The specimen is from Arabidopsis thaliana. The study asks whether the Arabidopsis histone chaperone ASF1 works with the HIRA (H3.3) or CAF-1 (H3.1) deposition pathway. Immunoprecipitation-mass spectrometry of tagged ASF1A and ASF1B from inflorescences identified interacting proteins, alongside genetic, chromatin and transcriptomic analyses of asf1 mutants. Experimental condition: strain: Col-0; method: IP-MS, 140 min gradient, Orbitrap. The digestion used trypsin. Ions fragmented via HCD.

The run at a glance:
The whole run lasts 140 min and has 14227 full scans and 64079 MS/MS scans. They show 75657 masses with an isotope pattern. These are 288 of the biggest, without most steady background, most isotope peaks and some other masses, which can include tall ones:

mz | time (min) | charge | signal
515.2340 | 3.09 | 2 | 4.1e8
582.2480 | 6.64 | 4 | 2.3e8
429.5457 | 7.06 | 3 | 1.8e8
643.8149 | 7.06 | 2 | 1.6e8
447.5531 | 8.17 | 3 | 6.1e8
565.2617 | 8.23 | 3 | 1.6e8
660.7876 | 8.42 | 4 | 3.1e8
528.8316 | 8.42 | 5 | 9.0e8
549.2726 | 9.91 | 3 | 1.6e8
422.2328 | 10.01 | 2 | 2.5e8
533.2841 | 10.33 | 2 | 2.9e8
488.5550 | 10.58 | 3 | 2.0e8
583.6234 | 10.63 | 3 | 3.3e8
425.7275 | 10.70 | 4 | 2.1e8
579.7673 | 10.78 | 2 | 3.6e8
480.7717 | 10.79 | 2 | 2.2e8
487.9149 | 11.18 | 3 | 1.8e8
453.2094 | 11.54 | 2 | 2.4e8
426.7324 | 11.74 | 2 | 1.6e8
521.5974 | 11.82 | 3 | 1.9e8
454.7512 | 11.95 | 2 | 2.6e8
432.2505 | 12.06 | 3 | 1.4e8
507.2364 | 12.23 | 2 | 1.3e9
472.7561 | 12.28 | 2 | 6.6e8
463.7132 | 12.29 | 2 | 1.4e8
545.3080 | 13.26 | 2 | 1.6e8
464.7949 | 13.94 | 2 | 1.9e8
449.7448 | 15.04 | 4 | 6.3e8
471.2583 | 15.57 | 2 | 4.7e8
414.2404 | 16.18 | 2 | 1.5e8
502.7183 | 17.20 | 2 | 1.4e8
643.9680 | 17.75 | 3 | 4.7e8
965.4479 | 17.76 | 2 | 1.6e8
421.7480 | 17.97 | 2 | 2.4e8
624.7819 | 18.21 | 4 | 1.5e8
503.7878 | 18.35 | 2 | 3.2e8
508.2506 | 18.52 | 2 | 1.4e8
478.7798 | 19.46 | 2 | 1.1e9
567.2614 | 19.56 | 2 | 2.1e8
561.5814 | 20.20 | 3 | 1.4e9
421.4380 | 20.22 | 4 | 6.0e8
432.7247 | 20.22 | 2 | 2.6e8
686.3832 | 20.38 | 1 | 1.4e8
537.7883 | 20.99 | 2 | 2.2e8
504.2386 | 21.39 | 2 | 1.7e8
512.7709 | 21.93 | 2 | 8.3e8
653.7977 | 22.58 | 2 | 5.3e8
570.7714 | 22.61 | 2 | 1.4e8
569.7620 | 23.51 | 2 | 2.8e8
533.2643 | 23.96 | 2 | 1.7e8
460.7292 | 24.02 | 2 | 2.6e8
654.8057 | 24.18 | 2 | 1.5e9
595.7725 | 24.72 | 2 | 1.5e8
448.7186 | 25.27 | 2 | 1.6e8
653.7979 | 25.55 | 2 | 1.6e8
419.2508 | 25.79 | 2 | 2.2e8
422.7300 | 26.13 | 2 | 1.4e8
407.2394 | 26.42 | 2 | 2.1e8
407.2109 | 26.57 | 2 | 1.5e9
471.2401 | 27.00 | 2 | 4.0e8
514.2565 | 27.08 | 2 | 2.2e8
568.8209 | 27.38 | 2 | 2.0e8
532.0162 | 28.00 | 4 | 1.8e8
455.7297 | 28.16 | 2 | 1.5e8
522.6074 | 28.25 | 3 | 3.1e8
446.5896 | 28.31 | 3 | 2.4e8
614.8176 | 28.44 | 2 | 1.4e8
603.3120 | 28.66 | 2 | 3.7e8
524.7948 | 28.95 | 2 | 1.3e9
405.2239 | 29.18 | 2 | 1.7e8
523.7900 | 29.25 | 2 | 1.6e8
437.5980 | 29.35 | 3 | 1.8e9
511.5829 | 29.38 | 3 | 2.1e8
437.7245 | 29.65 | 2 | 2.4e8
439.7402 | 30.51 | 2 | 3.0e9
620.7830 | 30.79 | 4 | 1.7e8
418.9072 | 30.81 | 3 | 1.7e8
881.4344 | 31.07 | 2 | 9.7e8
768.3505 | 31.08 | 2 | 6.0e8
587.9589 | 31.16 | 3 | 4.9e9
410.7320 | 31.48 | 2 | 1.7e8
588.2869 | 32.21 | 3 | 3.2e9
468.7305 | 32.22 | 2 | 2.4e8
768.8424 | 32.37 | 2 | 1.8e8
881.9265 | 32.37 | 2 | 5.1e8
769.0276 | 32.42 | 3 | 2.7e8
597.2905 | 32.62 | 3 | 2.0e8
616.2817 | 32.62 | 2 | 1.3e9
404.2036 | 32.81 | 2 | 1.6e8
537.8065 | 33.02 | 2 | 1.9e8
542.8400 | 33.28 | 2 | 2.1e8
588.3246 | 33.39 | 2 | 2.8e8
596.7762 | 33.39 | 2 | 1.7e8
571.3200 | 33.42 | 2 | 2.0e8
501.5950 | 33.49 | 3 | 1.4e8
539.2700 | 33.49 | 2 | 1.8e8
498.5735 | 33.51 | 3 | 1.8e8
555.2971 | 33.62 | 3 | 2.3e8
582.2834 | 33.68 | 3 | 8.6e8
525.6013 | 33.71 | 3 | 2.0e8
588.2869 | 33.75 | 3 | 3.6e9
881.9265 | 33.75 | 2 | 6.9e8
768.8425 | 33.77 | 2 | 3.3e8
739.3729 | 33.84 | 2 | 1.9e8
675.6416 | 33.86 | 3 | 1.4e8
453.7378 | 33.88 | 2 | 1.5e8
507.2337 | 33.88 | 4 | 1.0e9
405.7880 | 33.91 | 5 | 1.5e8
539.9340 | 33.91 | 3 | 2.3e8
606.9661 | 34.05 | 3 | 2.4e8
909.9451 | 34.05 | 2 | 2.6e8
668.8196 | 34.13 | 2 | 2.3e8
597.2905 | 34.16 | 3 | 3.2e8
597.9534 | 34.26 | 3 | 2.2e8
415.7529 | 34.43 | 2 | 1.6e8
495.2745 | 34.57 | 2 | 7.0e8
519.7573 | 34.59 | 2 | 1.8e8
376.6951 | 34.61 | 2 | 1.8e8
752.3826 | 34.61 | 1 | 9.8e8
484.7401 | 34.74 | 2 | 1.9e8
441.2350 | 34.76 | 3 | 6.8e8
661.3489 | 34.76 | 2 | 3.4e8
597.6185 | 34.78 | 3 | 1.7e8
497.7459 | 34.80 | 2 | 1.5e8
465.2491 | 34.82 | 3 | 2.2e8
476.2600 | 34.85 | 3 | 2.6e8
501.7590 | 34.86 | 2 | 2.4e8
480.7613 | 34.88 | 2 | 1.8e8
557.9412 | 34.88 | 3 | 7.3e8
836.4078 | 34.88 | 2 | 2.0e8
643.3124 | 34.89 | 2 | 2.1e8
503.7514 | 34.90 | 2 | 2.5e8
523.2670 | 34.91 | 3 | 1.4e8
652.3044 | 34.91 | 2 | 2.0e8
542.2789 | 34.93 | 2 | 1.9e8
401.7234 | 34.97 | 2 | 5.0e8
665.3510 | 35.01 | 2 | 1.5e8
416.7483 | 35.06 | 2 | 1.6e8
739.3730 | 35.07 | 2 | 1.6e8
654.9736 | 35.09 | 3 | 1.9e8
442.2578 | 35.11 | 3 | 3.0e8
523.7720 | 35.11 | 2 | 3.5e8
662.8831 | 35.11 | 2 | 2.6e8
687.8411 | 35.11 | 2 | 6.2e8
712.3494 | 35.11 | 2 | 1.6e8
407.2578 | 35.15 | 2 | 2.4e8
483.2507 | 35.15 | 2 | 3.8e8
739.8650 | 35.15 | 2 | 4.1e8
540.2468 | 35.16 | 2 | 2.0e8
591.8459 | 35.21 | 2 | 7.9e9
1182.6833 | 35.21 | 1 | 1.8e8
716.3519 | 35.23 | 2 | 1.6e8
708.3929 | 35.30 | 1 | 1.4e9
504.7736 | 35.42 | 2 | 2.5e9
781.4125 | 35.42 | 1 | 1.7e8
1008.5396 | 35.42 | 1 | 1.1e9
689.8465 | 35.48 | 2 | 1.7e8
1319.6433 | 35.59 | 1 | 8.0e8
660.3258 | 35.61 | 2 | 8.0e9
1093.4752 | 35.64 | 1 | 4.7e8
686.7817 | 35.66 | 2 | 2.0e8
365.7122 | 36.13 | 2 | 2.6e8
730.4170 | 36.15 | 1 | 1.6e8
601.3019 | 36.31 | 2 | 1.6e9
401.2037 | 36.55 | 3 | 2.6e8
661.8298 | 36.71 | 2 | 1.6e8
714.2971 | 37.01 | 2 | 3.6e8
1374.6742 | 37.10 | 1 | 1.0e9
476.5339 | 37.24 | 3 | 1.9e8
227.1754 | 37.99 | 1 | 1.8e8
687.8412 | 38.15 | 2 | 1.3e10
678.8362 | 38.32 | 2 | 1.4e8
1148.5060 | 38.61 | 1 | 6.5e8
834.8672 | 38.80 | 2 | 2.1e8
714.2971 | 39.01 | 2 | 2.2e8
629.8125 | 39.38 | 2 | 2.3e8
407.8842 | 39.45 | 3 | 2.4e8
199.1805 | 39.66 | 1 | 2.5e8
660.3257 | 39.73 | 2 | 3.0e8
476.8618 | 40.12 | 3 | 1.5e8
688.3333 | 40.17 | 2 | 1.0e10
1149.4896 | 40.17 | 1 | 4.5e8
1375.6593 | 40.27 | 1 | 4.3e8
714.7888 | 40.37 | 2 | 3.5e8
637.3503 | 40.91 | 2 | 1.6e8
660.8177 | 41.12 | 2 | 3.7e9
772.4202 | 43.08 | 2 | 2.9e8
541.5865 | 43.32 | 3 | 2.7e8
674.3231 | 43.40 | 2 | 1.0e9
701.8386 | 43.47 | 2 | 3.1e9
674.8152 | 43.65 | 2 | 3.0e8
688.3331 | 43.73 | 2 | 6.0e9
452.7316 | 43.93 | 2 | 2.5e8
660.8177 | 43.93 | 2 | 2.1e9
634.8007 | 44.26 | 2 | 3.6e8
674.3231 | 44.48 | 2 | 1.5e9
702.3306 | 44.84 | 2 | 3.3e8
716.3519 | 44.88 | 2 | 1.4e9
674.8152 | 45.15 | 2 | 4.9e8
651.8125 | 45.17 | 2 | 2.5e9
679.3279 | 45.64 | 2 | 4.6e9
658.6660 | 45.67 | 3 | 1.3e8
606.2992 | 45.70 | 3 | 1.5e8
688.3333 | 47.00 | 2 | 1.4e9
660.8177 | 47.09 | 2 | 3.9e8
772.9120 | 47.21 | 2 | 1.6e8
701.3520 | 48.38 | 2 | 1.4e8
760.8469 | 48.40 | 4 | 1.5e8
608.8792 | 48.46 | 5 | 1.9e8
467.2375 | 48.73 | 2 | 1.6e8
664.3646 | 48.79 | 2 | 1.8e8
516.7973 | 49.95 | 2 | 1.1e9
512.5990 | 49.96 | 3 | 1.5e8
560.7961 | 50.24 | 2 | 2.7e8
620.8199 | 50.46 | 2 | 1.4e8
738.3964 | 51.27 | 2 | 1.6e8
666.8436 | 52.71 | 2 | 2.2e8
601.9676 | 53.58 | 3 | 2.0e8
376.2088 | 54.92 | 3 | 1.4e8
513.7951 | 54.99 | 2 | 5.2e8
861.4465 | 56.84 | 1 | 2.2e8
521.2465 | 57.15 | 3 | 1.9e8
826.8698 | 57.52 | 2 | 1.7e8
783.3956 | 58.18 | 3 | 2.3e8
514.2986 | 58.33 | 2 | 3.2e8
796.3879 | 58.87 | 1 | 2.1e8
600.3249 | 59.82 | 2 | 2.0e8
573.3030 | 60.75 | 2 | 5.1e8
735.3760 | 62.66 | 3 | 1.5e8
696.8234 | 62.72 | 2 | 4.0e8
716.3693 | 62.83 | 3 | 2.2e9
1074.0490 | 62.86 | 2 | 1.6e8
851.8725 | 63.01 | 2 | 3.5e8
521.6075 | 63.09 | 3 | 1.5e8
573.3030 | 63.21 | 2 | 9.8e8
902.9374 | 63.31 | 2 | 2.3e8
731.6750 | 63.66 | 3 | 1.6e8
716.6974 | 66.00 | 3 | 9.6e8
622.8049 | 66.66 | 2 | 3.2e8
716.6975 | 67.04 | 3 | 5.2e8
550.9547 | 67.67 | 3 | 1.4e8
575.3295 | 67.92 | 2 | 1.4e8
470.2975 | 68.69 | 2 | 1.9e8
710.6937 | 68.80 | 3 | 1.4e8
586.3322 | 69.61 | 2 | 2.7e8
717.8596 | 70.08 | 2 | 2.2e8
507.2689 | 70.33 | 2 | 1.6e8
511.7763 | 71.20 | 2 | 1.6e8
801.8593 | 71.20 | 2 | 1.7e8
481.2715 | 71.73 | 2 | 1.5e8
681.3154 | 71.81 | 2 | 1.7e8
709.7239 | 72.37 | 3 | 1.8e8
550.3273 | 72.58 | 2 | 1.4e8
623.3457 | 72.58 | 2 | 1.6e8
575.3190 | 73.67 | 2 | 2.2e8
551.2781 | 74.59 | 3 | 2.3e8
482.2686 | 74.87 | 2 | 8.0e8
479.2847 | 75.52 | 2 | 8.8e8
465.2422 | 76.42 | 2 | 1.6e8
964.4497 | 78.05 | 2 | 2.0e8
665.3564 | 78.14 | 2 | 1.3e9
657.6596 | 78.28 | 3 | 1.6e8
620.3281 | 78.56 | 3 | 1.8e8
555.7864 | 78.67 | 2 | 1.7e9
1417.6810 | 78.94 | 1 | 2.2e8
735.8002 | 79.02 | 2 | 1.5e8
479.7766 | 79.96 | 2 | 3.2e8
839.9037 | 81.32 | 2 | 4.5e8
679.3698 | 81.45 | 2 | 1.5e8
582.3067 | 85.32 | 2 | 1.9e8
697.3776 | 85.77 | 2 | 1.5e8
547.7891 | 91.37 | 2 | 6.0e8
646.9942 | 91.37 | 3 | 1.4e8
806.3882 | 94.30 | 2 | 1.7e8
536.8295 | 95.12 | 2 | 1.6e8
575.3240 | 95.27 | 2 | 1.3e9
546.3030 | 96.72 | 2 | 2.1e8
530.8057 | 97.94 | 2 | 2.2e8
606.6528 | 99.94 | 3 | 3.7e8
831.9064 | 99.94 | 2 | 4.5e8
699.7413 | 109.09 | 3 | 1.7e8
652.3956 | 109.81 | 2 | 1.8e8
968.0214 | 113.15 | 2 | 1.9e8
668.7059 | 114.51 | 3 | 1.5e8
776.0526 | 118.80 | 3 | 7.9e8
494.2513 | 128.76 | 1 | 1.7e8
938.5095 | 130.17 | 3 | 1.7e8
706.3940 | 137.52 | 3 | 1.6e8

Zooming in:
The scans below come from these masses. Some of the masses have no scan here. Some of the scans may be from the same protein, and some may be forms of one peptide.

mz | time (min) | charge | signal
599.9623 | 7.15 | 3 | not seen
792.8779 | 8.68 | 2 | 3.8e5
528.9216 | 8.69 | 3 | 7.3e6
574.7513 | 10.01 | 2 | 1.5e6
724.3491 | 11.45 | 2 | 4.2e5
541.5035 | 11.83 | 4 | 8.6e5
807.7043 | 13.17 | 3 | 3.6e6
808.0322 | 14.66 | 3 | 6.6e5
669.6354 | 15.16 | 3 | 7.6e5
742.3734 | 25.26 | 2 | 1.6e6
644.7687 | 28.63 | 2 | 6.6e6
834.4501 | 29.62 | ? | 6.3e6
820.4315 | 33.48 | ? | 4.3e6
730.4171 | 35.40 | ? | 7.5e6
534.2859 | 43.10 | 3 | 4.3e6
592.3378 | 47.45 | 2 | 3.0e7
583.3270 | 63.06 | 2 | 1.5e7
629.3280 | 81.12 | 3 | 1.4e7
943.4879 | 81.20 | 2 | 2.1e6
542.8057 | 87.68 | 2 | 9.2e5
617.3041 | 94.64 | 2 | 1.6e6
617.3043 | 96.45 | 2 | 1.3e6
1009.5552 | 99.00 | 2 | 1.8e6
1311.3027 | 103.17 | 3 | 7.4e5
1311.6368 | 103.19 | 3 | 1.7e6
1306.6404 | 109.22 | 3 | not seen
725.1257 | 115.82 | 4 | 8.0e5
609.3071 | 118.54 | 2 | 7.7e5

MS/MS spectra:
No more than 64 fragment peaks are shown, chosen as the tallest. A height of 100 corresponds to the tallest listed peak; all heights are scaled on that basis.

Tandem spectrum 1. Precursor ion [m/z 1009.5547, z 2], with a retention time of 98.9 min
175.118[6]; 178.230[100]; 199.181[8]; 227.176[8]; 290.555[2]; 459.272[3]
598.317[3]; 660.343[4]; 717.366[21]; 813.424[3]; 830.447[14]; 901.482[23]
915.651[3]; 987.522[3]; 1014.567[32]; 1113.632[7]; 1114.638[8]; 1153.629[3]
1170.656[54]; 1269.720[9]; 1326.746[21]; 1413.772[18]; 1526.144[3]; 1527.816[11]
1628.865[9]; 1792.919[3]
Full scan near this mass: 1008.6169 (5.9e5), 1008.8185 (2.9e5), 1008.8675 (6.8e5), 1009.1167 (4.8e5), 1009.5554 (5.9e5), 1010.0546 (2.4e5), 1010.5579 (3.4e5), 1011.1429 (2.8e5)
Explained peaks: 175.12 = y1, 459.27 = y4, 660.34 = y6, 717.37 = y7, 830.45 = y8, 901.48 = y9, 1014.57 = y10, 1113.63 = y11, 1170.66 = y12, 1269.72 = y13, 1326.75 = y14, 1413.77 = y15, 1527.82 = y16, 1628.87 = y17, 227.18 = b2, 813.42 = y8-NH3, 1153.63 = y12-NH3, 987.52 = b10-NH3, 199.18 = a2, 1114.64 = y11 M+1
Candidate: LLYTNSGVGVLALGSNGVQR
Confidence: confident, 99%
From: Topless-related protein 2 (TPR2, Q9LRZ0)

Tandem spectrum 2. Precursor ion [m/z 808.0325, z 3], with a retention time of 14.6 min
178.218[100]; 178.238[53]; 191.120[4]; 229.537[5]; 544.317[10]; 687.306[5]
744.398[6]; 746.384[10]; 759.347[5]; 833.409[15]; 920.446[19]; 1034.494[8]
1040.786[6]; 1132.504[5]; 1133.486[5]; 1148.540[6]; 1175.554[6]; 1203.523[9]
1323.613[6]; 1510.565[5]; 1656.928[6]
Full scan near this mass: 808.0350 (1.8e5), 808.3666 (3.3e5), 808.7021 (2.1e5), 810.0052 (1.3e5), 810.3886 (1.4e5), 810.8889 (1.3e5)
Explained peaks: 544.32 = y4, 746.38 = y6, 833.41 = y7, 920.45 = y8, 1034.49 = y9, 1148.54 = y10, 687.31 = b7, 1132.50 = b12, 1203.52 = b13
Candidate: AGTEN(deam)GRPSSSSAANNSSSDQIQR
Confidence: leaning, 75%
From: Topless-related protein 2 (TPR2, Q9LRZ0), if the peptide is right

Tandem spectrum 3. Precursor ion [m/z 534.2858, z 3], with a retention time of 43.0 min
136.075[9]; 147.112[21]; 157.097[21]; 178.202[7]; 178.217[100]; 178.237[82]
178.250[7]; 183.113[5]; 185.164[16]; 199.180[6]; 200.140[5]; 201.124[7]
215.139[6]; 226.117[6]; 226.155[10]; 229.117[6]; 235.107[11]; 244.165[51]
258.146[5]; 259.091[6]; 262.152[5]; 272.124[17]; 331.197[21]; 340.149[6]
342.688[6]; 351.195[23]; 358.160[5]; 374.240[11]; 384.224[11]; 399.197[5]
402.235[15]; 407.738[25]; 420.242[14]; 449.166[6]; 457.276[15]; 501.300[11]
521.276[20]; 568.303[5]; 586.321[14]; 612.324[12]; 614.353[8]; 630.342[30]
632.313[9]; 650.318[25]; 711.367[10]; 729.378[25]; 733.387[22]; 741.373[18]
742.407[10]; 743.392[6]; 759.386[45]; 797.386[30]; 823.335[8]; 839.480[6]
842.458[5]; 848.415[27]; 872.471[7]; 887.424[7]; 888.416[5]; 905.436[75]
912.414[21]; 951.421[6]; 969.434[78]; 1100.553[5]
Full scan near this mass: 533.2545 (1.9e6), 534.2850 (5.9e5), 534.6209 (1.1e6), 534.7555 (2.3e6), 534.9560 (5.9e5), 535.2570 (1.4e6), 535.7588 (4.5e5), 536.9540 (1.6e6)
Explained peaks: 147.11 = y1, 244.17 = y2, 331.20 = y3, 402.24 = y4, 501.30 = y5, 630.34 = y6, 759.39 = y7, 872.47 = y8, 729.38 = b6, 842.46 = b7, 1100.55 = b9, 226.16 = y2-H2O, 157.10 = y3-H2O 2+, 384.22 = y4-H2O, 741.37 = y7-H2O, 226.12 = b2-H2O, 711.37 = b6-H2O, 258.15 = int. VAS, 340.15 = int. EEV-H2O, 358.16 = int. EEV
Candidate: DKKEEVIEEVASPK
Confidence: confident, 99%
From: H/ACA ribonucleoprotein complex subunit 4 (CBF5, Q9LD90)

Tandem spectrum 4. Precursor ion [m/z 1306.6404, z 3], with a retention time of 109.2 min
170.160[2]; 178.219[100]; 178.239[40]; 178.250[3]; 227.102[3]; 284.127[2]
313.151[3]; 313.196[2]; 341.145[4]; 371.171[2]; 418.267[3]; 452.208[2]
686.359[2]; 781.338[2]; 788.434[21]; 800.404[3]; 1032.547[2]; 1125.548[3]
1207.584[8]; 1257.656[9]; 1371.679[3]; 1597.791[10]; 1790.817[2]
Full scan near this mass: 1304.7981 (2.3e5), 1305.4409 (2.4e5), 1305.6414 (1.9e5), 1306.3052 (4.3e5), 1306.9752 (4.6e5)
Explained peaks: 418.27 = y4, 788.43 = y7, 1257.66 = y12, 1371.68 = y13, 686.36 = y13 2+, 1597.79 = y15, 1207.58 = b11, 313.15 = b4-H2O, 284.13 = int. PEG, 341.15 = int. PEN, 452.21 = int. QHW
Candidate: ATASVTPQHWQPNSGLLMANDVPENPEGSVPC(cam)IALSK as its M+2 isotope
Confidence: tentative, 60%
From: Topless-related protein 2 (TPR2, Q9LRZ0), if the peptide is right

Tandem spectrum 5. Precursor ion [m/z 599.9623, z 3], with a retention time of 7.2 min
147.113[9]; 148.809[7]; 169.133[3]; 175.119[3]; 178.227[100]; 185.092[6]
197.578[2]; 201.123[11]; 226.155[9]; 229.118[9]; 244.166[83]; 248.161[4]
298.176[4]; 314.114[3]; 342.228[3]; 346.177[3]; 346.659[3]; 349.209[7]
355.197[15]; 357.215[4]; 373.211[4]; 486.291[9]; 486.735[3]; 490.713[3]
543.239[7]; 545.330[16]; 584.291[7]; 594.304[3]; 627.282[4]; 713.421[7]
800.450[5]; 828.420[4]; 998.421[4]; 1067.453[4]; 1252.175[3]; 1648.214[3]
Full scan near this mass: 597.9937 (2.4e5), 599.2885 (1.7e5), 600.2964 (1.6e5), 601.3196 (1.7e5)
Explained peaks: 147.11 = y1, 248.16 = y2, 349.21 = y3, 545.33 = y5, 713.42 = y7, 357.22 = y7 2+, 800.45 = y8, 342.23 = b2, 594.30 = b4, 998.42 = b8, 543.24 = b9 2+, 627.28 = b11 2+, 346.66 = b5-NH3 2+, 490.71 = b8-H2O 2+, 1067.45 = b9-H2O, 298.18 = int. PVT
Candidate: (cam)-RKHDDSSDSPAPVTTK
Confidence: tentative, 45%
Alternative assignments: RK(cam)HDDSSDSPAPVTTK - doubtful, 20%; RKH(cam)DDSSDSPAPVTTK - doubtful, 5%
From: H/ACA ribonucleoprotein complex subunit 4 (CBF5, Q9LD90), if the peptide is right

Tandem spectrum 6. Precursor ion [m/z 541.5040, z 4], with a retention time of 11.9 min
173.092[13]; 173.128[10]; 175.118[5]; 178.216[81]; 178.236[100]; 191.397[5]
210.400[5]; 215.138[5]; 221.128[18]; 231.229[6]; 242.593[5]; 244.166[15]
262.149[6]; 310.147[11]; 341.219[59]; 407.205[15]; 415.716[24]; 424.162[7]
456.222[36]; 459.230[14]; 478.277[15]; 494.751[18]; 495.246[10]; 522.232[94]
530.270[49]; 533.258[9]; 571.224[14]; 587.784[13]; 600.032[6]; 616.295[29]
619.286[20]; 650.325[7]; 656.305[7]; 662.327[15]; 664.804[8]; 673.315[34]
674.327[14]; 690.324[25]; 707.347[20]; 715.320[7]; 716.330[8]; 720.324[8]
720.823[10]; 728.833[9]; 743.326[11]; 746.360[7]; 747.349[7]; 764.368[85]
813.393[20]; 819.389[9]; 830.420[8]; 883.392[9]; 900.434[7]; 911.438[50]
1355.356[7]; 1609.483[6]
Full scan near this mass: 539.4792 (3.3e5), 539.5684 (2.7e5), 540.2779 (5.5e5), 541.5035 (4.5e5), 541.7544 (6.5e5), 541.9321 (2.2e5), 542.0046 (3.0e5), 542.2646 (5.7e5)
Explained peaks: 175.12 = y1, 830.42 = y8, 415.72 = y8 2+, 459.23 = y9 2+, 494.75 = y10 2+, 530.27 = y11 2+, 587.78 = y12 2+, 616.30 = y13 2+, 673.32 = y14 2+, 407.21 = b3, 522.23 = b4, 619.29 = b5, 310.15 = b5 2+, 690.32 = b6, 813.39 = y8-NH3, 900.43 = y9-NH3, 664.80 = y14-NH3 2+, 728.83 = y15-NH3 2+, 662.33 = a6
Candidate: RYSDPAQNGDAASPGSGSNRR
Confidence: confident, 99%
From: Dynamin-2A (DRP2A, Q9SE83)

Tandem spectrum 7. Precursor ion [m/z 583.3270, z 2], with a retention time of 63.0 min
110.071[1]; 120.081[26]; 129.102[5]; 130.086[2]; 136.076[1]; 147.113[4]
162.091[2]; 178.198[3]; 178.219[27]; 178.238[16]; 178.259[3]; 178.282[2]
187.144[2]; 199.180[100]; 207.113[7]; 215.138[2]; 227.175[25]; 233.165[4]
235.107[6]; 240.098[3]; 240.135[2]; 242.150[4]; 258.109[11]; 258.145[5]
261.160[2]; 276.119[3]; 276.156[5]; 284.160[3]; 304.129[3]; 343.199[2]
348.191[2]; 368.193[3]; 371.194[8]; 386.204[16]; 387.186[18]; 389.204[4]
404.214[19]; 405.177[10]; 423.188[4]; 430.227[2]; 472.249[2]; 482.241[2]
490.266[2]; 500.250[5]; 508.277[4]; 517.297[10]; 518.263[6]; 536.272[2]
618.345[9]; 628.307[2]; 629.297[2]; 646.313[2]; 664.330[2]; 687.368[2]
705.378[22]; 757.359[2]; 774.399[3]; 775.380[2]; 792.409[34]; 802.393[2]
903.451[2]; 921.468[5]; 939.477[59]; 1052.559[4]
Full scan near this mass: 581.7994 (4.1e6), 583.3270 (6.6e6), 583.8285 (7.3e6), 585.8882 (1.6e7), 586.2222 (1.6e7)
Explained peaks: 147.11 = y1, 276.16 = y2, 404.21 = y3, 517.30 = y4, 618.35 = y5, 705.38 = y6, 792.41 = y7, 939.48 = y8, 1052.56 = y9, 227.18 = b2, 129.10 = y1-H2O, 130.09 = y1-NH3, 258.15 = y2-H2O, 386.20 = y3-H2O, 387.19 = y3-NH3, 687.37 = y6-H2O, 774.40 = y7-H2O, 775.38 = y7-NH3, 921.47 = y8-H2O, 199.18 = a2, 187.14 = int. TI-CO, 207.11 = int. FS-CO, 215.14 = int. TI, 233.17 = int. IF-CO, 235.11 = int. FS, 240.10 = int. QE-H2O, 242.15 = int. IQ, 258.11 = int. QE, 261.16 = int. IF, 276.12 = int. SST, 343.20 = int. TIQ, 348.19 = int. IFS, 371.19 = int. IQE, 389.20 = int. SSTI, 423.19 = int. FSST, 430.23 = int. STIQ, 120.08 = immonium F
Candidate: LIFSSTIQEK
Confidence: confident, 99%
From: B3 domain-containing transcription factor VRN1 (VRN1, Q8L3W1)

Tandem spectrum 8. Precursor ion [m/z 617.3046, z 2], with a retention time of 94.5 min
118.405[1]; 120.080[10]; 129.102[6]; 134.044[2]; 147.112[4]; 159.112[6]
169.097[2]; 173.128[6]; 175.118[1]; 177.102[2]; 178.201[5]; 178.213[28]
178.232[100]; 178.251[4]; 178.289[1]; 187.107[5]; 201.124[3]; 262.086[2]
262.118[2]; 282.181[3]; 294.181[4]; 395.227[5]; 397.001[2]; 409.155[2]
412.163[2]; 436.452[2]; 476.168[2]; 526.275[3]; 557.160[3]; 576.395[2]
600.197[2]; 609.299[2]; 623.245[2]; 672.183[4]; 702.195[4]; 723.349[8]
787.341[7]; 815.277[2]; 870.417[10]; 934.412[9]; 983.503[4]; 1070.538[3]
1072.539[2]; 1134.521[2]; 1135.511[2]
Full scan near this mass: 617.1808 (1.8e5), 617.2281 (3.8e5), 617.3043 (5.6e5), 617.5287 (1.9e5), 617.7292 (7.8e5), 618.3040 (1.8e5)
Explained peaks: 147.11 = y1, 294.18 = y2, 395.23 = y3, 526.28 = y4, 787.34 = y6, 934.41 = y7, 1134.52 = y9, 187.11 = b2, 129.10 = y1-H2O, 609.30 = y5-CH4SO, 723.35 = y6-CH4SO, 870.42 = y7-CH4SO, 983.50 = y8-CH4SO, 169.10 = b2-H2O, 282.18 = b3-H2O, 159.11 = a2, 409.16 = int. FNM(ox), 120.08 = immonium F
Candidate: VSLFNM(ox)MTFK
Confidence: fairly confident, 85%
Alternative assignments: VSLFNMM(ox)TFK - doubtful, 15%
From: Topless-related protein 2 (TPR2, Q9LRZ0) (or a close relative)

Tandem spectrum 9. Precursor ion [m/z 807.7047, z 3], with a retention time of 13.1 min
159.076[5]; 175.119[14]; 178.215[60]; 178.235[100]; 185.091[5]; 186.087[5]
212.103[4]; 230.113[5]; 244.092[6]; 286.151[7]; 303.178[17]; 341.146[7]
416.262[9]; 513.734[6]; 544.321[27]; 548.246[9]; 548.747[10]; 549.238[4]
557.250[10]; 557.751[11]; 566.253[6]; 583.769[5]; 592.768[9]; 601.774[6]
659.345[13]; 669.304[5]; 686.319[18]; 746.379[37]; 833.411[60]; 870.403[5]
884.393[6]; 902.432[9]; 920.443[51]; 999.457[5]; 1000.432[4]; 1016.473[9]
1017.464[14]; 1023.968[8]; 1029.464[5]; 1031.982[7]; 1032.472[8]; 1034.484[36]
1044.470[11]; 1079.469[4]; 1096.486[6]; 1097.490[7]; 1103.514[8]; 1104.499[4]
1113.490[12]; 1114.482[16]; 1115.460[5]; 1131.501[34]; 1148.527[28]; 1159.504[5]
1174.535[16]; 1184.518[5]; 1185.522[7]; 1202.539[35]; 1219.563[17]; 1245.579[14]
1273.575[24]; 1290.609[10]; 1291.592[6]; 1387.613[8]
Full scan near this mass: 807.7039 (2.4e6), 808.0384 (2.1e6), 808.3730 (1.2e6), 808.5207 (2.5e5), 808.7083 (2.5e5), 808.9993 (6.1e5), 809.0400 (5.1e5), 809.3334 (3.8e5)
Explained peaks: 175.12 = y1, 303.18 = y2, 416.26 = y3, 544.32 = y4, 659.35 = y5, 746.38 = y6, 833.41 = y7, 920.44 = y8, 1034.48 = y9, 1148.53 = y10, 1219.56 = y11, 1290.61 = y12, 1031.98 = y20 2+, 230.11 = b3, 686.32 = b7, 870.40 = b9, 1044.47 = b11, 1131.50 = b12, 566.25 = b12 2+, 1202.54 = b13, 601.77 = b13 2+, 1273.58 = b14, 1387.61 = b15, 286.15 = y2-NH3, 902.43 = y8-H2O, 1016.47 = y9-H2O, 1017.46 = y9-NH3, 212.10 = b3-H2O, 341.15 = b4-H2O, 513.73 = b11-H2O 2+, 1113.49 = b12-H2O, 1114.48 = b12-NH3, 557.25 = b12-H2O 2+, 1184.52 = b13-H2O, 1185.52 = b13-NH3, 592.77 = b13-H2O 2+, 1103.51 = a12, 1245.58 = a14, 159.08 = int. GT, 185.09 = int. PS, 186.09 = int. AN, 244.09 = int. EN, 557.75 = b12-H2O 2+ M+1
Candidate: AGTENGRPSSSSAANNSSSDQIQR
Confidence: confident, 99%
From: Topless-related protein 2 (TPR2, Q9LRZ0)

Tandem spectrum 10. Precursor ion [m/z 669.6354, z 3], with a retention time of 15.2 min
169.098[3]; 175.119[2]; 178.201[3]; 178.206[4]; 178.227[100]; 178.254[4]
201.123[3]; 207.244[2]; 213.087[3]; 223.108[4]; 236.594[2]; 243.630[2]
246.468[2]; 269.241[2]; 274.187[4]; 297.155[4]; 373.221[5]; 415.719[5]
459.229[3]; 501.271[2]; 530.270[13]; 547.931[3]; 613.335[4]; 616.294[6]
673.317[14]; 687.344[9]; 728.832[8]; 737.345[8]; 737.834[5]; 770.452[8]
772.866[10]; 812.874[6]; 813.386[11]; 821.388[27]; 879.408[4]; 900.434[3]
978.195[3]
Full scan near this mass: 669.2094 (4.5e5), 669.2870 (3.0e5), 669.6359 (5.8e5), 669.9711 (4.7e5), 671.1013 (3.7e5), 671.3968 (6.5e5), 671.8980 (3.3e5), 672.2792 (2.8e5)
Compared with scan 6, the neutral mass is about 156.10 Da lighter. The peaks in common include that scan's y1, y8 2+, y9 2+, y11 2+, y13 2+ and y14 2+.
Explained peaks: 175.12 = y1, 415.72 = y8 2+, 459.23 = y9 2+, 530.27 = y11 2+, 616.29 = y13 2+, 673.32 = y14 2+, 737.35 = y15 2+, 772.87 = y16 2+, 821.39 = y17 2+, 547.93 = y17 3+, 813.39 = y8-NH3, 900.43 = y9-NH3, 728.83 = y15-NH3 2+, 812.87 = y17-NH3 2+, 223.11 = a2, 297.16 = int. PAQ
Candidate: YSDPAQNGDAASPGSGSNRR
Confidence: fairly confident, 90%
From: Dynamin-2A (DRP2A, Q9SE83)

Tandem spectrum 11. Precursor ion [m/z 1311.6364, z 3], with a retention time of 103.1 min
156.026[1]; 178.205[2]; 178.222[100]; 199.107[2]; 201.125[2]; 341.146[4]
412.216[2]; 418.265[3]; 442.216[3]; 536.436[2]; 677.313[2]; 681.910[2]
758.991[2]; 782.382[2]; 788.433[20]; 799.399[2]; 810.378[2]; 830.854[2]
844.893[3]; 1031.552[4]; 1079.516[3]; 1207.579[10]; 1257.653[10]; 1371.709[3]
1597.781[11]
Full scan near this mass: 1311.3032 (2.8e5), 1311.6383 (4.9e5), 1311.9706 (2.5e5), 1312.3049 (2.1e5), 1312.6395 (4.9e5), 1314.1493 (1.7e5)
Explained peaks: 418.27 = y4, 788.43 = y7, 1031.55 = y10, 1257.65 = y12, 1371.71 = y13, 1597.78 = y15, 799.40 = y15 2+, 1079.52 = b10, 1207.58 = b11, 201.13 = y4-NH3 2+, 412.22 = b5-H2O, 341.15 = int. PEN, 677.31 = int. PQHWQ
Candidate: ATASVTPQHWQPNSGLLM(ox)ANDVPENPEGSVPC(cam)IALSK as its M+1 isotope
Confidence: tentative, 55%
From: Topless-related protein 2 (TPR2, Q9LRZ0), if the peptide is right

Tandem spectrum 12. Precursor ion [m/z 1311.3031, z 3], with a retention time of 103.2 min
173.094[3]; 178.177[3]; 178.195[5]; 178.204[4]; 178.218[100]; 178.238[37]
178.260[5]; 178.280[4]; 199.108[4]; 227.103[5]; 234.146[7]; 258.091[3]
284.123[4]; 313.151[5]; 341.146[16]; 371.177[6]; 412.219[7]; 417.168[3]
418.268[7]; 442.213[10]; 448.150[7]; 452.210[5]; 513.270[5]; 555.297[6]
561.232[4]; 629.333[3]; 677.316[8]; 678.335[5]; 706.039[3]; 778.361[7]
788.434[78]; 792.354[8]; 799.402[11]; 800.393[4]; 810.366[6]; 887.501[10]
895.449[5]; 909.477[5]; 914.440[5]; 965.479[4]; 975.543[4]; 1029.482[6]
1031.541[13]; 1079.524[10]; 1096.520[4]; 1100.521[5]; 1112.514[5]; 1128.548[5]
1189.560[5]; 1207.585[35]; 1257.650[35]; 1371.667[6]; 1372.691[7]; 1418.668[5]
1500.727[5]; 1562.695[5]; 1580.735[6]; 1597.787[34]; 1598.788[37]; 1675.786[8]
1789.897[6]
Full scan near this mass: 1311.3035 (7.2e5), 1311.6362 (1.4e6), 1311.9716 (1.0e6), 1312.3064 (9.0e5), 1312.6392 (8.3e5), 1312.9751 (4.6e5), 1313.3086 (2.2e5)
Explained peaks: 234.15 = y2, 418.27 = y4, 788.43 = y7, 887.50 = y8, 1031.54 = y10, 1257.65 = y12, 629.33 = y12 2+, 1371.67 = y13, 1500.73 = y14, 1597.79 = y15, 799.40 = y15 2+, 173.09 = b2, 1079.52 = b10, 1207.59 = b11, 1418.67 = b13, 1675.79 = b16, 1580.74 = y15-NH3, 313.15 = b4-H2O, 412.22 = b5-H2O, 513.27 = b6-H2O, 1189.56 = b11-H2O, 199.11 = int. TP, 227.10 = int. PE, 258.09 = int. PC(cam), 284.12 = int. PEG, 341.15 = int. PEN, 371.18 = int. PC(cam)I, 442.21 = int. PC(cam)IA, 448.15 = int. M(ox)AND, 555.30 = int. PC(cam)IAL, 677.32 = int. PQHWQ, 1598.79 = y15 M+1
Candidate: ATASVTPQHWQPNSGLLM(ox)ANDVPENPEGSVPC(cam)IALSK
Confidence: fairly confident, 90%
From: Topless-related protein 2 (TPR2, Q9LRZ0)

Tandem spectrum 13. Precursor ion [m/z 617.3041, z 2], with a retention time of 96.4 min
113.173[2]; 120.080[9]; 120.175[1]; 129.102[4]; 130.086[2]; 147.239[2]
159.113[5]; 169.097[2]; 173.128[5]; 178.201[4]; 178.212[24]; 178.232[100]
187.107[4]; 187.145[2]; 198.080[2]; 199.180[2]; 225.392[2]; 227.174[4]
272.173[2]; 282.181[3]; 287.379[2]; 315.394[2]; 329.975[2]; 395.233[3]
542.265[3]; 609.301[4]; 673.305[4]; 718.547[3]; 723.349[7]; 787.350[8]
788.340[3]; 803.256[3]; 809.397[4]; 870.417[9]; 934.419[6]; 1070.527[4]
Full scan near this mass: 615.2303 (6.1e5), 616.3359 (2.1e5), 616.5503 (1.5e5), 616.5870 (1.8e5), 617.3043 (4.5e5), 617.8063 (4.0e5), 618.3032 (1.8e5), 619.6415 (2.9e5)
Same precursor as scan 8, but 2 min later. A modification may sit on another residue here, which would move the fragments between the two sites. The peaks in common include scan 8's b2, y3, y6 and y7.
Explained peaks: 395.23 = y3, 542.27 = y4, 673.31 = y5, 787.35 = y6, 934.42 = y7, 187.11 = b2, 129.10 = y1-H2O, 130.09 = y1-NH3, 723.35 = y6-CH4SO, 870.42 = y7-CH4SO, 169.10 = b2-H2O, 282.18 = b3-H2O, 159.11 = a2, 120.08 = immonium F
Candidate: VSLFNMM(ox)TFK
Confidence: fairly confident, 95%
From: Topless-related protein 2 (TPR2, Q9LRZ0) (or a close relative)

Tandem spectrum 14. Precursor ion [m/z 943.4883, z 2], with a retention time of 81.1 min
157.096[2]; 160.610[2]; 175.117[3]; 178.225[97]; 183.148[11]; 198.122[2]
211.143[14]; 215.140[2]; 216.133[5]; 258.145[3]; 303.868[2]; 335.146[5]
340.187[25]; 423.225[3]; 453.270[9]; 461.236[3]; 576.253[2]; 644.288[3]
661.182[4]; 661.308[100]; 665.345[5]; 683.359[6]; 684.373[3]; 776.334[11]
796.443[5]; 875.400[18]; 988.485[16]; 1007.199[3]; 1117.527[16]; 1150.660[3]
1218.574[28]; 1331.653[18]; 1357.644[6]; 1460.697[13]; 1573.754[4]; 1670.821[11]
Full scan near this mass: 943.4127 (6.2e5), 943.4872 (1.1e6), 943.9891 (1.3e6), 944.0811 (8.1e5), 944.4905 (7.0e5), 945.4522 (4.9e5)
Explained peaks: 175.12 = y1, 335.15 = y2, 661.31 = y5, 776.33 = y6, 875.40 = y7, 988.49 = y8, 1117.53 = y9, 1218.57 = y10, 1331.65 = y11, 1460.70 = y12, 1670.82 = y14, 216.13 = b2, 644.29 = y5-NH3, 198.12 = b2-H2O, 183.15 = int. PL-CO, 211.14 = int. PL, 215.14 = int. LT, 340.19 = int. PLE, 453.27 = int. PLEL, 683.36 = int. PLELTE
Candidate: SKPLELTEIVDPTQC(cam)R
Confidence: confident, 99%
From: Topless-related protein 2 (TPR2, Q9LRZ0)

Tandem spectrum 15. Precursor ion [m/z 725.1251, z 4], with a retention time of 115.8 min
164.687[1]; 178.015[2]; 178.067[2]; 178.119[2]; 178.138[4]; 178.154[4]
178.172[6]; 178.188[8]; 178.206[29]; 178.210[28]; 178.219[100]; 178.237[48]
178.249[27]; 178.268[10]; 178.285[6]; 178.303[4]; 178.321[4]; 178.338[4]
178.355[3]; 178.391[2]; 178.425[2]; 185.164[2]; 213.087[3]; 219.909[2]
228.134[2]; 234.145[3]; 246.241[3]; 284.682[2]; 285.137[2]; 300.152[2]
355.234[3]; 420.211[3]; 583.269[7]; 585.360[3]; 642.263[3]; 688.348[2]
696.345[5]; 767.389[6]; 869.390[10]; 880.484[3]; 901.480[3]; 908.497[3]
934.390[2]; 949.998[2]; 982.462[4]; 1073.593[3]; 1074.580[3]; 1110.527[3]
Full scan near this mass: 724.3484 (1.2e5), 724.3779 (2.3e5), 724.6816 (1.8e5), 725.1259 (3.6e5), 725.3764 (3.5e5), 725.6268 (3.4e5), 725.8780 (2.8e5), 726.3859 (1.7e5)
Explained peaks: 234.15 = y2, 420.21 = y4, 583.27 = y5, 696.35 = y6, 767.39 = y7, 880.48 = y8, 688.35 = y12 2+, 228.13 = b2, 869.39 = b7, 982.46 = b8, 1110.53 = b9, 950.00 = y17-NH3 2+
Candidate: VQFHNDQIQLLVSHETQLAIYDASK
Confidence: fairly confident, 90%
From: Topless-related protein 2 (TPR2, Q9LRZ0)

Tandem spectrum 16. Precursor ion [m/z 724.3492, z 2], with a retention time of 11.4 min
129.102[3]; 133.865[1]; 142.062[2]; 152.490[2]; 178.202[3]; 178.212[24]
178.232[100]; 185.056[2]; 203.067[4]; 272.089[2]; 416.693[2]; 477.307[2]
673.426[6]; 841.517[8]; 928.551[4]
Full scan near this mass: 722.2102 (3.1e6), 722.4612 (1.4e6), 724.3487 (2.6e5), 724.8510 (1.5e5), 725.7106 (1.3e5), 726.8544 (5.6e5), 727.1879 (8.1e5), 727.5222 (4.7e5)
Explained peaks: 477.31 = y4, 673.43 = y6, 841.52 = y8, 928.55 = y9, 129.10 = y1-H2O, 203.07 = a2
Candidate: DDSSDSPAPVTTKK
Confidence: fairly confident, 90%
From: H/ACA ribonucleoprotein complex subunit 4 (CBF5, Q9LD90)

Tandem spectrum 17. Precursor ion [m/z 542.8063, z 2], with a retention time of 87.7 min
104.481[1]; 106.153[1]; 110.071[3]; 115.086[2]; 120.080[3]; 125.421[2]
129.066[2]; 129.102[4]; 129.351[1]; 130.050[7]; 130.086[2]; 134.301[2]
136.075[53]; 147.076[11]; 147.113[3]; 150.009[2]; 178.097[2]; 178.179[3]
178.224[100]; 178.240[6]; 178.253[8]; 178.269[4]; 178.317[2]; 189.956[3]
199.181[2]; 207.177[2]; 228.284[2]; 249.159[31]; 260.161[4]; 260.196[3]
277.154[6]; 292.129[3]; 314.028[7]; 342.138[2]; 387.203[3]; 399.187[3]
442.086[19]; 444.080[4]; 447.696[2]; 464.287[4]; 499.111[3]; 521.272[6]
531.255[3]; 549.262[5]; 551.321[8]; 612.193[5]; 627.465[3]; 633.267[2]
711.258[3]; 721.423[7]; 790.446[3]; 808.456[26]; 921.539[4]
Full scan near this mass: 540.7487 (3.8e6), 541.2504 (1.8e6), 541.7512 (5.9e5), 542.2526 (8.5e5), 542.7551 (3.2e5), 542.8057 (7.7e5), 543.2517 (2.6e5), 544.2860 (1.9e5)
Explained peaks: 147.11 = y1, 260.20 = y2, 464.29 = y4, 551.32 = y5, 721.42 = y7, 808.46 = y8, 921.54 = y9, 277.15 = b2, 129.10 = y1-H2O, 130.09 = y1-NH3, 790.45 = y8-H2O, 249.16 = a2, 292.13 = int. SGF, 120.08 = immonium F, 136.08 = immonium Y
Candidate: YLSGISGFIK
Confidence: confident, 99%
From: B3 domain-containing transcription factor VRN1 (VRN1, Q8L3W1) (or a close relative)

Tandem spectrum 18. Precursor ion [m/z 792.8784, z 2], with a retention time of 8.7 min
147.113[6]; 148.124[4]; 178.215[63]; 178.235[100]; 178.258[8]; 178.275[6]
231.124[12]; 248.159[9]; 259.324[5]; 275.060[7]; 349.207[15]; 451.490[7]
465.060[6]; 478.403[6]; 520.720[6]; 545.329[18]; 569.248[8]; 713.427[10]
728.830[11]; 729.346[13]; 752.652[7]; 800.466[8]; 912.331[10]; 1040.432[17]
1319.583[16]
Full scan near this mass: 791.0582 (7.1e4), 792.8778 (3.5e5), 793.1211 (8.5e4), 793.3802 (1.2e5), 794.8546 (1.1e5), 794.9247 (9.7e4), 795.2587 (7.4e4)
Explained peaks: 147.11 = y1, 248.16 = y2, 349.21 = y3, 545.33 = y5, 713.43 = y7, 800.47 = y8, 1319.58 = y13, 728.83 = y14 2+, 1040.43 = b10, 520.72 = b10 2+, 569.25 = b11 2+
Candidate: KHDDSSDSPAPVTTK
Confidence: confident, 99%
From: H/ACA ribonucleoprotein complex subunit 4 (CBF5, Q9LD90)

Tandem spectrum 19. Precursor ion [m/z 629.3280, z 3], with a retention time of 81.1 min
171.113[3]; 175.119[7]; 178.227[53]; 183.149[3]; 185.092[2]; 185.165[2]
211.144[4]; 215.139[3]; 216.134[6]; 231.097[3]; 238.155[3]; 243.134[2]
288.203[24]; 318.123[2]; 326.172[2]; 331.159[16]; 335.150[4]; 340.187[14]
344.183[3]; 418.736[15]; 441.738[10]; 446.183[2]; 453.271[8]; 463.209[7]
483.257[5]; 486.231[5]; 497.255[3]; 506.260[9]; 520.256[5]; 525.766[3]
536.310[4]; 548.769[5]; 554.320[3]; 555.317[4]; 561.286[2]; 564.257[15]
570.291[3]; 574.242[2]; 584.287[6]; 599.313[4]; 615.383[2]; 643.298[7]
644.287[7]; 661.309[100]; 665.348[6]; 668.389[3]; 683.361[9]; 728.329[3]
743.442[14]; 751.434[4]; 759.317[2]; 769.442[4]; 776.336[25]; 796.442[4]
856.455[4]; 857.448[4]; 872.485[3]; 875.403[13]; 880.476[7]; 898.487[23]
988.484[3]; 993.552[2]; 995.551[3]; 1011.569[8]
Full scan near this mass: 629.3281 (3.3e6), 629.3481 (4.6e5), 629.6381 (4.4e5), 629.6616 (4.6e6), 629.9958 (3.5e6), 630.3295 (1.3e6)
Same neutral mass as scan 14, at another charge and at about the same time. The peaks in common include scan 14's b2, y1, y2, y5, y6, y7 and y8.
Explained peaks: 175.12 = y1, 335.15 = y2, 463.21 = y3, 564.26 = y4, 661.31 = y5, 331.16 = y5 2+, 776.34 = y6, 875.40 = y7, 988.48 = y8, 216.13 = b2, 555.32 = b5, 668.39 = b6, 769.44 = b7, 898.49 = b8, 1011.57 = b9, 318.12 = y2-NH3, 446.18 = y3-NH3, 643.30 = y5-H2O, 644.29 = y5-NH3, 759.32 = y6-NH3, 486.23 = y8-NH3 2+, 751.43 = b7-H2O, 880.48 = b8-H2O, 993.55 = b9-H2O, 183.15 = int. PL-CO, 211.14 = int. PL, 215.14 = int. LT, 231.10 = int. TE, 243.13 = int. LE, 326.17 = int. ELT-H2O, 340.19 = int. PLE, 344.18 = int. ELT, 453.27 = int. PLEL, 554.32 = int. PLELT, 683.36 = int. PLELTE
Candidate: SKPLELTEIVDPTQC(cam)R
Confidence: confident, 99%
From: Topless-related protein 2 (TPR2, Q9LRZ0)

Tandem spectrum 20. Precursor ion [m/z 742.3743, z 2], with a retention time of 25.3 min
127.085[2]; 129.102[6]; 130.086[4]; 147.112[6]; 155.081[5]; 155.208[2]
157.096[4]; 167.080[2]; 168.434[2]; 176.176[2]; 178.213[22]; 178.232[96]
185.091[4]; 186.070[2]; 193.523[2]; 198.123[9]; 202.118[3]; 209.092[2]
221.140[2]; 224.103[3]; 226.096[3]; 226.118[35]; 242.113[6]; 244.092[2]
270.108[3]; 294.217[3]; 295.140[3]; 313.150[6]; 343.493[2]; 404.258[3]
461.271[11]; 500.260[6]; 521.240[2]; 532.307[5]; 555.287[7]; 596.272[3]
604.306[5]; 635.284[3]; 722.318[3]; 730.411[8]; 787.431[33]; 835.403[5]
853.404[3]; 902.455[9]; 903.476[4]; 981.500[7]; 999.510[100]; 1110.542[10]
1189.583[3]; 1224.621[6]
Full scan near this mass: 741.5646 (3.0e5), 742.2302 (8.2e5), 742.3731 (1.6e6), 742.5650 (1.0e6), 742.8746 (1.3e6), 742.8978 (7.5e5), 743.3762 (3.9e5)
Explained peaks: 147.11 = y1, 461.27 = y5, 532.31 = y6, 730.41 = y8, 787.43 = y9, 902.46 = y10, 999.51 = y11, 500.26 = y11 2+, 1224.62 = y13, 129.10 = y1-H2O, 130.09 = y1-NH3, 981.50 = y11-H2O, 1110.54 = y12-NH3, 555.29 = y12-H2O 2+, 604.31 = y13-NH3 2+, 155.08 = b2-H2O, 242.11 = b3-H2O, 157.10 = int. SP-CO, 167.08 = int. SP-H2O, 185.09 = int. SP, 198.12 = int. PQ-CO, 226.12 = int. PQ, 270.11 = int. PDG, 295.14 = int. SPQ-H2O, 313.15 = int. SPQ
Candidate: ATSPQPDGPTAGGSLK
Confidence: confident, 99%
From: Dynamin-2A (DRP2A, Q9SE83)

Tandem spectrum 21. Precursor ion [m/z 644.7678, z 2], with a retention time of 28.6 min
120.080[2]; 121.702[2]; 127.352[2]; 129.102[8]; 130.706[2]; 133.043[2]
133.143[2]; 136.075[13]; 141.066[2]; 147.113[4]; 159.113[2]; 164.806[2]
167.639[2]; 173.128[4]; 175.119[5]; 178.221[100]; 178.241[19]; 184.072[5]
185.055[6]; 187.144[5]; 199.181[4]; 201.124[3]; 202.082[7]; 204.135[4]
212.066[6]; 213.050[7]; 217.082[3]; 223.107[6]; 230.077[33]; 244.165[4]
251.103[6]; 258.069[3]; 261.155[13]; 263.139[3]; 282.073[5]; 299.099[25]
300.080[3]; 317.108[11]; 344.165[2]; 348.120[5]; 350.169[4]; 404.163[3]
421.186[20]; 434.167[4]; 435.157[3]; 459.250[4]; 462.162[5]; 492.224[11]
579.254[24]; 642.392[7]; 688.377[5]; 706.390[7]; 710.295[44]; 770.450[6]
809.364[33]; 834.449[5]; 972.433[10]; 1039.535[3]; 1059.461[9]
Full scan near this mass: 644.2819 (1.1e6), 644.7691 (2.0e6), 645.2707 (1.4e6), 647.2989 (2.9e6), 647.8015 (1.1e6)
Explained peaks: 147.11 = y1, 204.14 = y2, 261.16 = y3, 421.19 = y4, 492.22 = y5, 579.25 = y6, 809.36 = y8, 972.43 = y9, 1059.46 = y10, 230.08 = b2, 317.11 = b3, 129.10 = y1-H2O, 404.16 = y4-NH3, 212.07 = b2-H2O, 213.05 = b2-NH3, 299.10 = b3-H2O, 300.08 = b3-NH3, 462.16 = b4-H2O, 202.08 = a2, 223.11 = int. SY-CO, 251.10 = int. SY, 263.14 = int. YV, 350.17 = int. SYV, 133.04 = immonium C(cam), 136.08 = immonium Y
Candidate: NDSYVMSAC(cam)GGK
Confidence: confident, 99%
From: Topless-related protein 2 (TPR2, Q9LRZ0)

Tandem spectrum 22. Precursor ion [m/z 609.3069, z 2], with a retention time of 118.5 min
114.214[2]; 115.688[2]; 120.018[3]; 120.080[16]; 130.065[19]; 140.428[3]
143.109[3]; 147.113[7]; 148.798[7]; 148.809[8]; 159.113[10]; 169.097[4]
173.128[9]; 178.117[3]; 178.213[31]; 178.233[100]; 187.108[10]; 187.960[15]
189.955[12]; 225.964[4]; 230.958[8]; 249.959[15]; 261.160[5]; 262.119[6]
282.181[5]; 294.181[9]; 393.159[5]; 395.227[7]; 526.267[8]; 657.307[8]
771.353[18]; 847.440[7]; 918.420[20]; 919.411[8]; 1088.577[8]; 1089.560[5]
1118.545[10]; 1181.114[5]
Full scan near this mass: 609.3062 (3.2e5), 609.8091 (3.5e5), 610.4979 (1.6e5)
Against scan 13, the neutral mass is about 15.99 Da lighter. Shared peaks include that scan's b2 and y3. Moved by the same mass: that scan's y4 to 526.27, y5 to 657.31, y6 to 771.35, y7 to 918.42.
Explained peaks: 147.11 = y1, 294.18 = y2, 395.23 = y3, 526.27 = y4, 657.31 = y5, 771.35 = y6, 918.42 = y7, 1118.55 = y9, 187.11 = b2, 169.10 = b2-H2O, 282.18 = b3-H2O, 159.11 = a2, 393.16 = int. FNM, 120.08 = immonium F
Candidate: VSLFNMMTFK
Confidence: confident, 99%
From: Topless-related protein 2 (TPR2, Q9LRZ0) (or a close relative)

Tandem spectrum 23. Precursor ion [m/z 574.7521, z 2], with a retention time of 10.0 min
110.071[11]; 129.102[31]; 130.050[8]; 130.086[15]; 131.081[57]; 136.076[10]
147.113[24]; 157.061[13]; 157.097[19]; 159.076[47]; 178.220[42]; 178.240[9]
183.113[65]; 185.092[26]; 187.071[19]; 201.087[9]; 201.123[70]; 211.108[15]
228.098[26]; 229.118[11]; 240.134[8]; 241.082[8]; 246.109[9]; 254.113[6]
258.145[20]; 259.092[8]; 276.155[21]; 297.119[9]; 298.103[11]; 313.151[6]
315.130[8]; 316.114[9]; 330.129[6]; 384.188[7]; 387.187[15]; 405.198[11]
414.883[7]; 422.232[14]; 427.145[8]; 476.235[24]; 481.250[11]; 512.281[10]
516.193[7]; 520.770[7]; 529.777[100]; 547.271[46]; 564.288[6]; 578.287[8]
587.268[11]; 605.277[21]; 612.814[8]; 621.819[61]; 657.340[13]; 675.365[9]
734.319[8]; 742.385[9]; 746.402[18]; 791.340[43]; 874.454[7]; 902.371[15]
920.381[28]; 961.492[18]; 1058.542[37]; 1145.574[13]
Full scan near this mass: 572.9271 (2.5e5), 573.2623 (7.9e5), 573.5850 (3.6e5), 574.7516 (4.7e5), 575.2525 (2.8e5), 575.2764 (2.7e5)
Explained peaks: 147.11 = y1, 276.16 = y2, 405.20 = y3, 476.24 = y4, 605.28 = y5, 734.32 = y6, 791.34 = y7, 920.38 = y8, 229.12 = b2, 129.10 = y1-H2O, 130.09 = y1-NH3, 258.15 = y2-H2O, 387.19 = y3-H2O, 587.27 = y5-H2O, 902.37 = y8-H2O, 211.11 = b2-H2O, 201.12 = a2, 298.10 = int. EGE-H2O, 316.11 = int. EGE, 330.13 = int. EEA
Candidate: EVEGEEAEEK
Confidence: confident, 99%
From: H/ACA ribonucleoprotein complex subunit 4 (CBF5, Q9LD90)

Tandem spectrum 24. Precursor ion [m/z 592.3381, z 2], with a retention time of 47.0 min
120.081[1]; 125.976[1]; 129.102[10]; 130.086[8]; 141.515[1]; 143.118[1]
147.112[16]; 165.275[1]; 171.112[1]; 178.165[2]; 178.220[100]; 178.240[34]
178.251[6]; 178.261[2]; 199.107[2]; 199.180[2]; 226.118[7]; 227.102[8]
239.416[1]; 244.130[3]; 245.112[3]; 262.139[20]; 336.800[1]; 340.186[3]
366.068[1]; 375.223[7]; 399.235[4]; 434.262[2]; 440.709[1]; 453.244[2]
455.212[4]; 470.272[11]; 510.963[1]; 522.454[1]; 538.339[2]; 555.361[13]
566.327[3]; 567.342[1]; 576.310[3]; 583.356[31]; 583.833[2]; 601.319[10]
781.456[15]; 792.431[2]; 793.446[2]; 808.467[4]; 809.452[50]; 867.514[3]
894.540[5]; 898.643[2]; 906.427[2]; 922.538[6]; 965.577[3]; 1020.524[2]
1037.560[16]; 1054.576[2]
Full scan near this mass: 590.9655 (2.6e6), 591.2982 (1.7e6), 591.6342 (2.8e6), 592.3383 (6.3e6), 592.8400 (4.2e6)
Explained peaks: none made
Candidate: none found

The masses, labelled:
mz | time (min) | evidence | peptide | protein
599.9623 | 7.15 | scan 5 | (cam)-RKHDDSSDSPAPVTTK (only a guess) | CBF5, if the peptide is right
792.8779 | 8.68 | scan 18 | KHDDSSDSPAPVTTK | CBF5
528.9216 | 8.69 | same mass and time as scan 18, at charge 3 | KHDDSSDSPAPVTTK | CBF5
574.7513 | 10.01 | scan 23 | EVEGEEAEEK | CBF5
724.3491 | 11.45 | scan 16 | DDSSDSPAPVTTKK | CBF5
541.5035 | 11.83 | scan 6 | RYSDPAQNGDAASPGSGSNRR | DRP2A
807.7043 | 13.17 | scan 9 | AGTENGRPSSSSAANNSSSDQIQR | TPR2
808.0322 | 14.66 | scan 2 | AGTEN(deam)GRPSSSSAANNSSSDQIQR (uncertain) | TPR2, if the peptide is right
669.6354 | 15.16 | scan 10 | YSDPAQNGDAASPGSGSNRR | DRP2A
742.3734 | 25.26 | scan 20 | ATSPQPDGPTAGGSLK | DRP2A
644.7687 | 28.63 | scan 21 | NDSYVMSAC(cam)GGK | TPR2
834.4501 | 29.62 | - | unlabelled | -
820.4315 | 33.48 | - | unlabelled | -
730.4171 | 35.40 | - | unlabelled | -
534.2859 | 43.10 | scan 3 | DKKEEVIEEVASPK | CBF5
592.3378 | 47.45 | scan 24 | unlabelled | -
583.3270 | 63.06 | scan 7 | LIFSSTIQEK | VRN1
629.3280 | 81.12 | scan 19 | SKPLELTEIVDPTQC(cam)R | TPR2
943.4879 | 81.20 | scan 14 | SKPLELTEIVDPTQC(cam)R | TPR2
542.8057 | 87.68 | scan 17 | YLSGISGFIK | VRN1 (or a close relative)
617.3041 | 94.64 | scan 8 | VSLFNM(ox)MTFK (site uncertain) | TPR2 (or a close relative)
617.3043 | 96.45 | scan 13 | VSLFNMM(ox)TFK | TPR2 (or a close relative)
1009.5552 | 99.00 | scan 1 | LLYTNSGVGVLALGSNGVQR | TPR2
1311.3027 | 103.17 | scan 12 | ATASVTPQHWQPNSGLLM(ox)ANDVPENPEGSVPC(cam)IALSK | TPR2
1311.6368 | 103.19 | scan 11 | ATASVTPQHWQPNSGLLM(ox)ANDVPENPEGSVPC(cam)IALSK as its M+1 isotope (uncertain) | TPR2, if the peptide is right
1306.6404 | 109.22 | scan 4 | ATASVTPQHWQPNSGLLMANDVPENPEGSVPC(cam)IALSK as its M+2 isotope (uncertain) | TPR2, if the peptide is right
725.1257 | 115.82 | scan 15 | VQFHNDQIQLLVSHETQLAIYDASK | TPR2
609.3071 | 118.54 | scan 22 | VSLFNMMTFK | TPR2 (or a close relative)

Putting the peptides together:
- Scans 1, 8, 9, 12, 13, 14, 15, 19, 21 and 22: 7 peptides of Topless-related protein 2 (TPR2, Q9LRZ0). These scans cover residues 739-754, 771-790, 805-863, 969-993 and 1108-1131 of its 1131 residues. 1 of the peptides could also come from a close relative. Scans 2, 4 and 11 may belong here too.
- Scans 3, 16, 18 and 23: 4 peptides of H/ACA ribonucleoprotein complex subunit 4 (CBF5, Q9LD90). These scans cover residues 443-458, 463-472 and 504-517 of its 565 residues. Scan 5 may belong here too.
- Scans 6, 10 and 20: 3 peptides of Dynamin-2A (DRP2A, Q9SE83). These scans cover residues 531-546 and 875-895 of its 914 residues.
- Scans 7 and 17: 2 peptides of B3 domain-containing transcription factor VRN1 (VRN1, Q8L3W1). These scans cover residues 9-18 and 269-278 of its 341 residues. 1 of the peptides could also come from a close relative.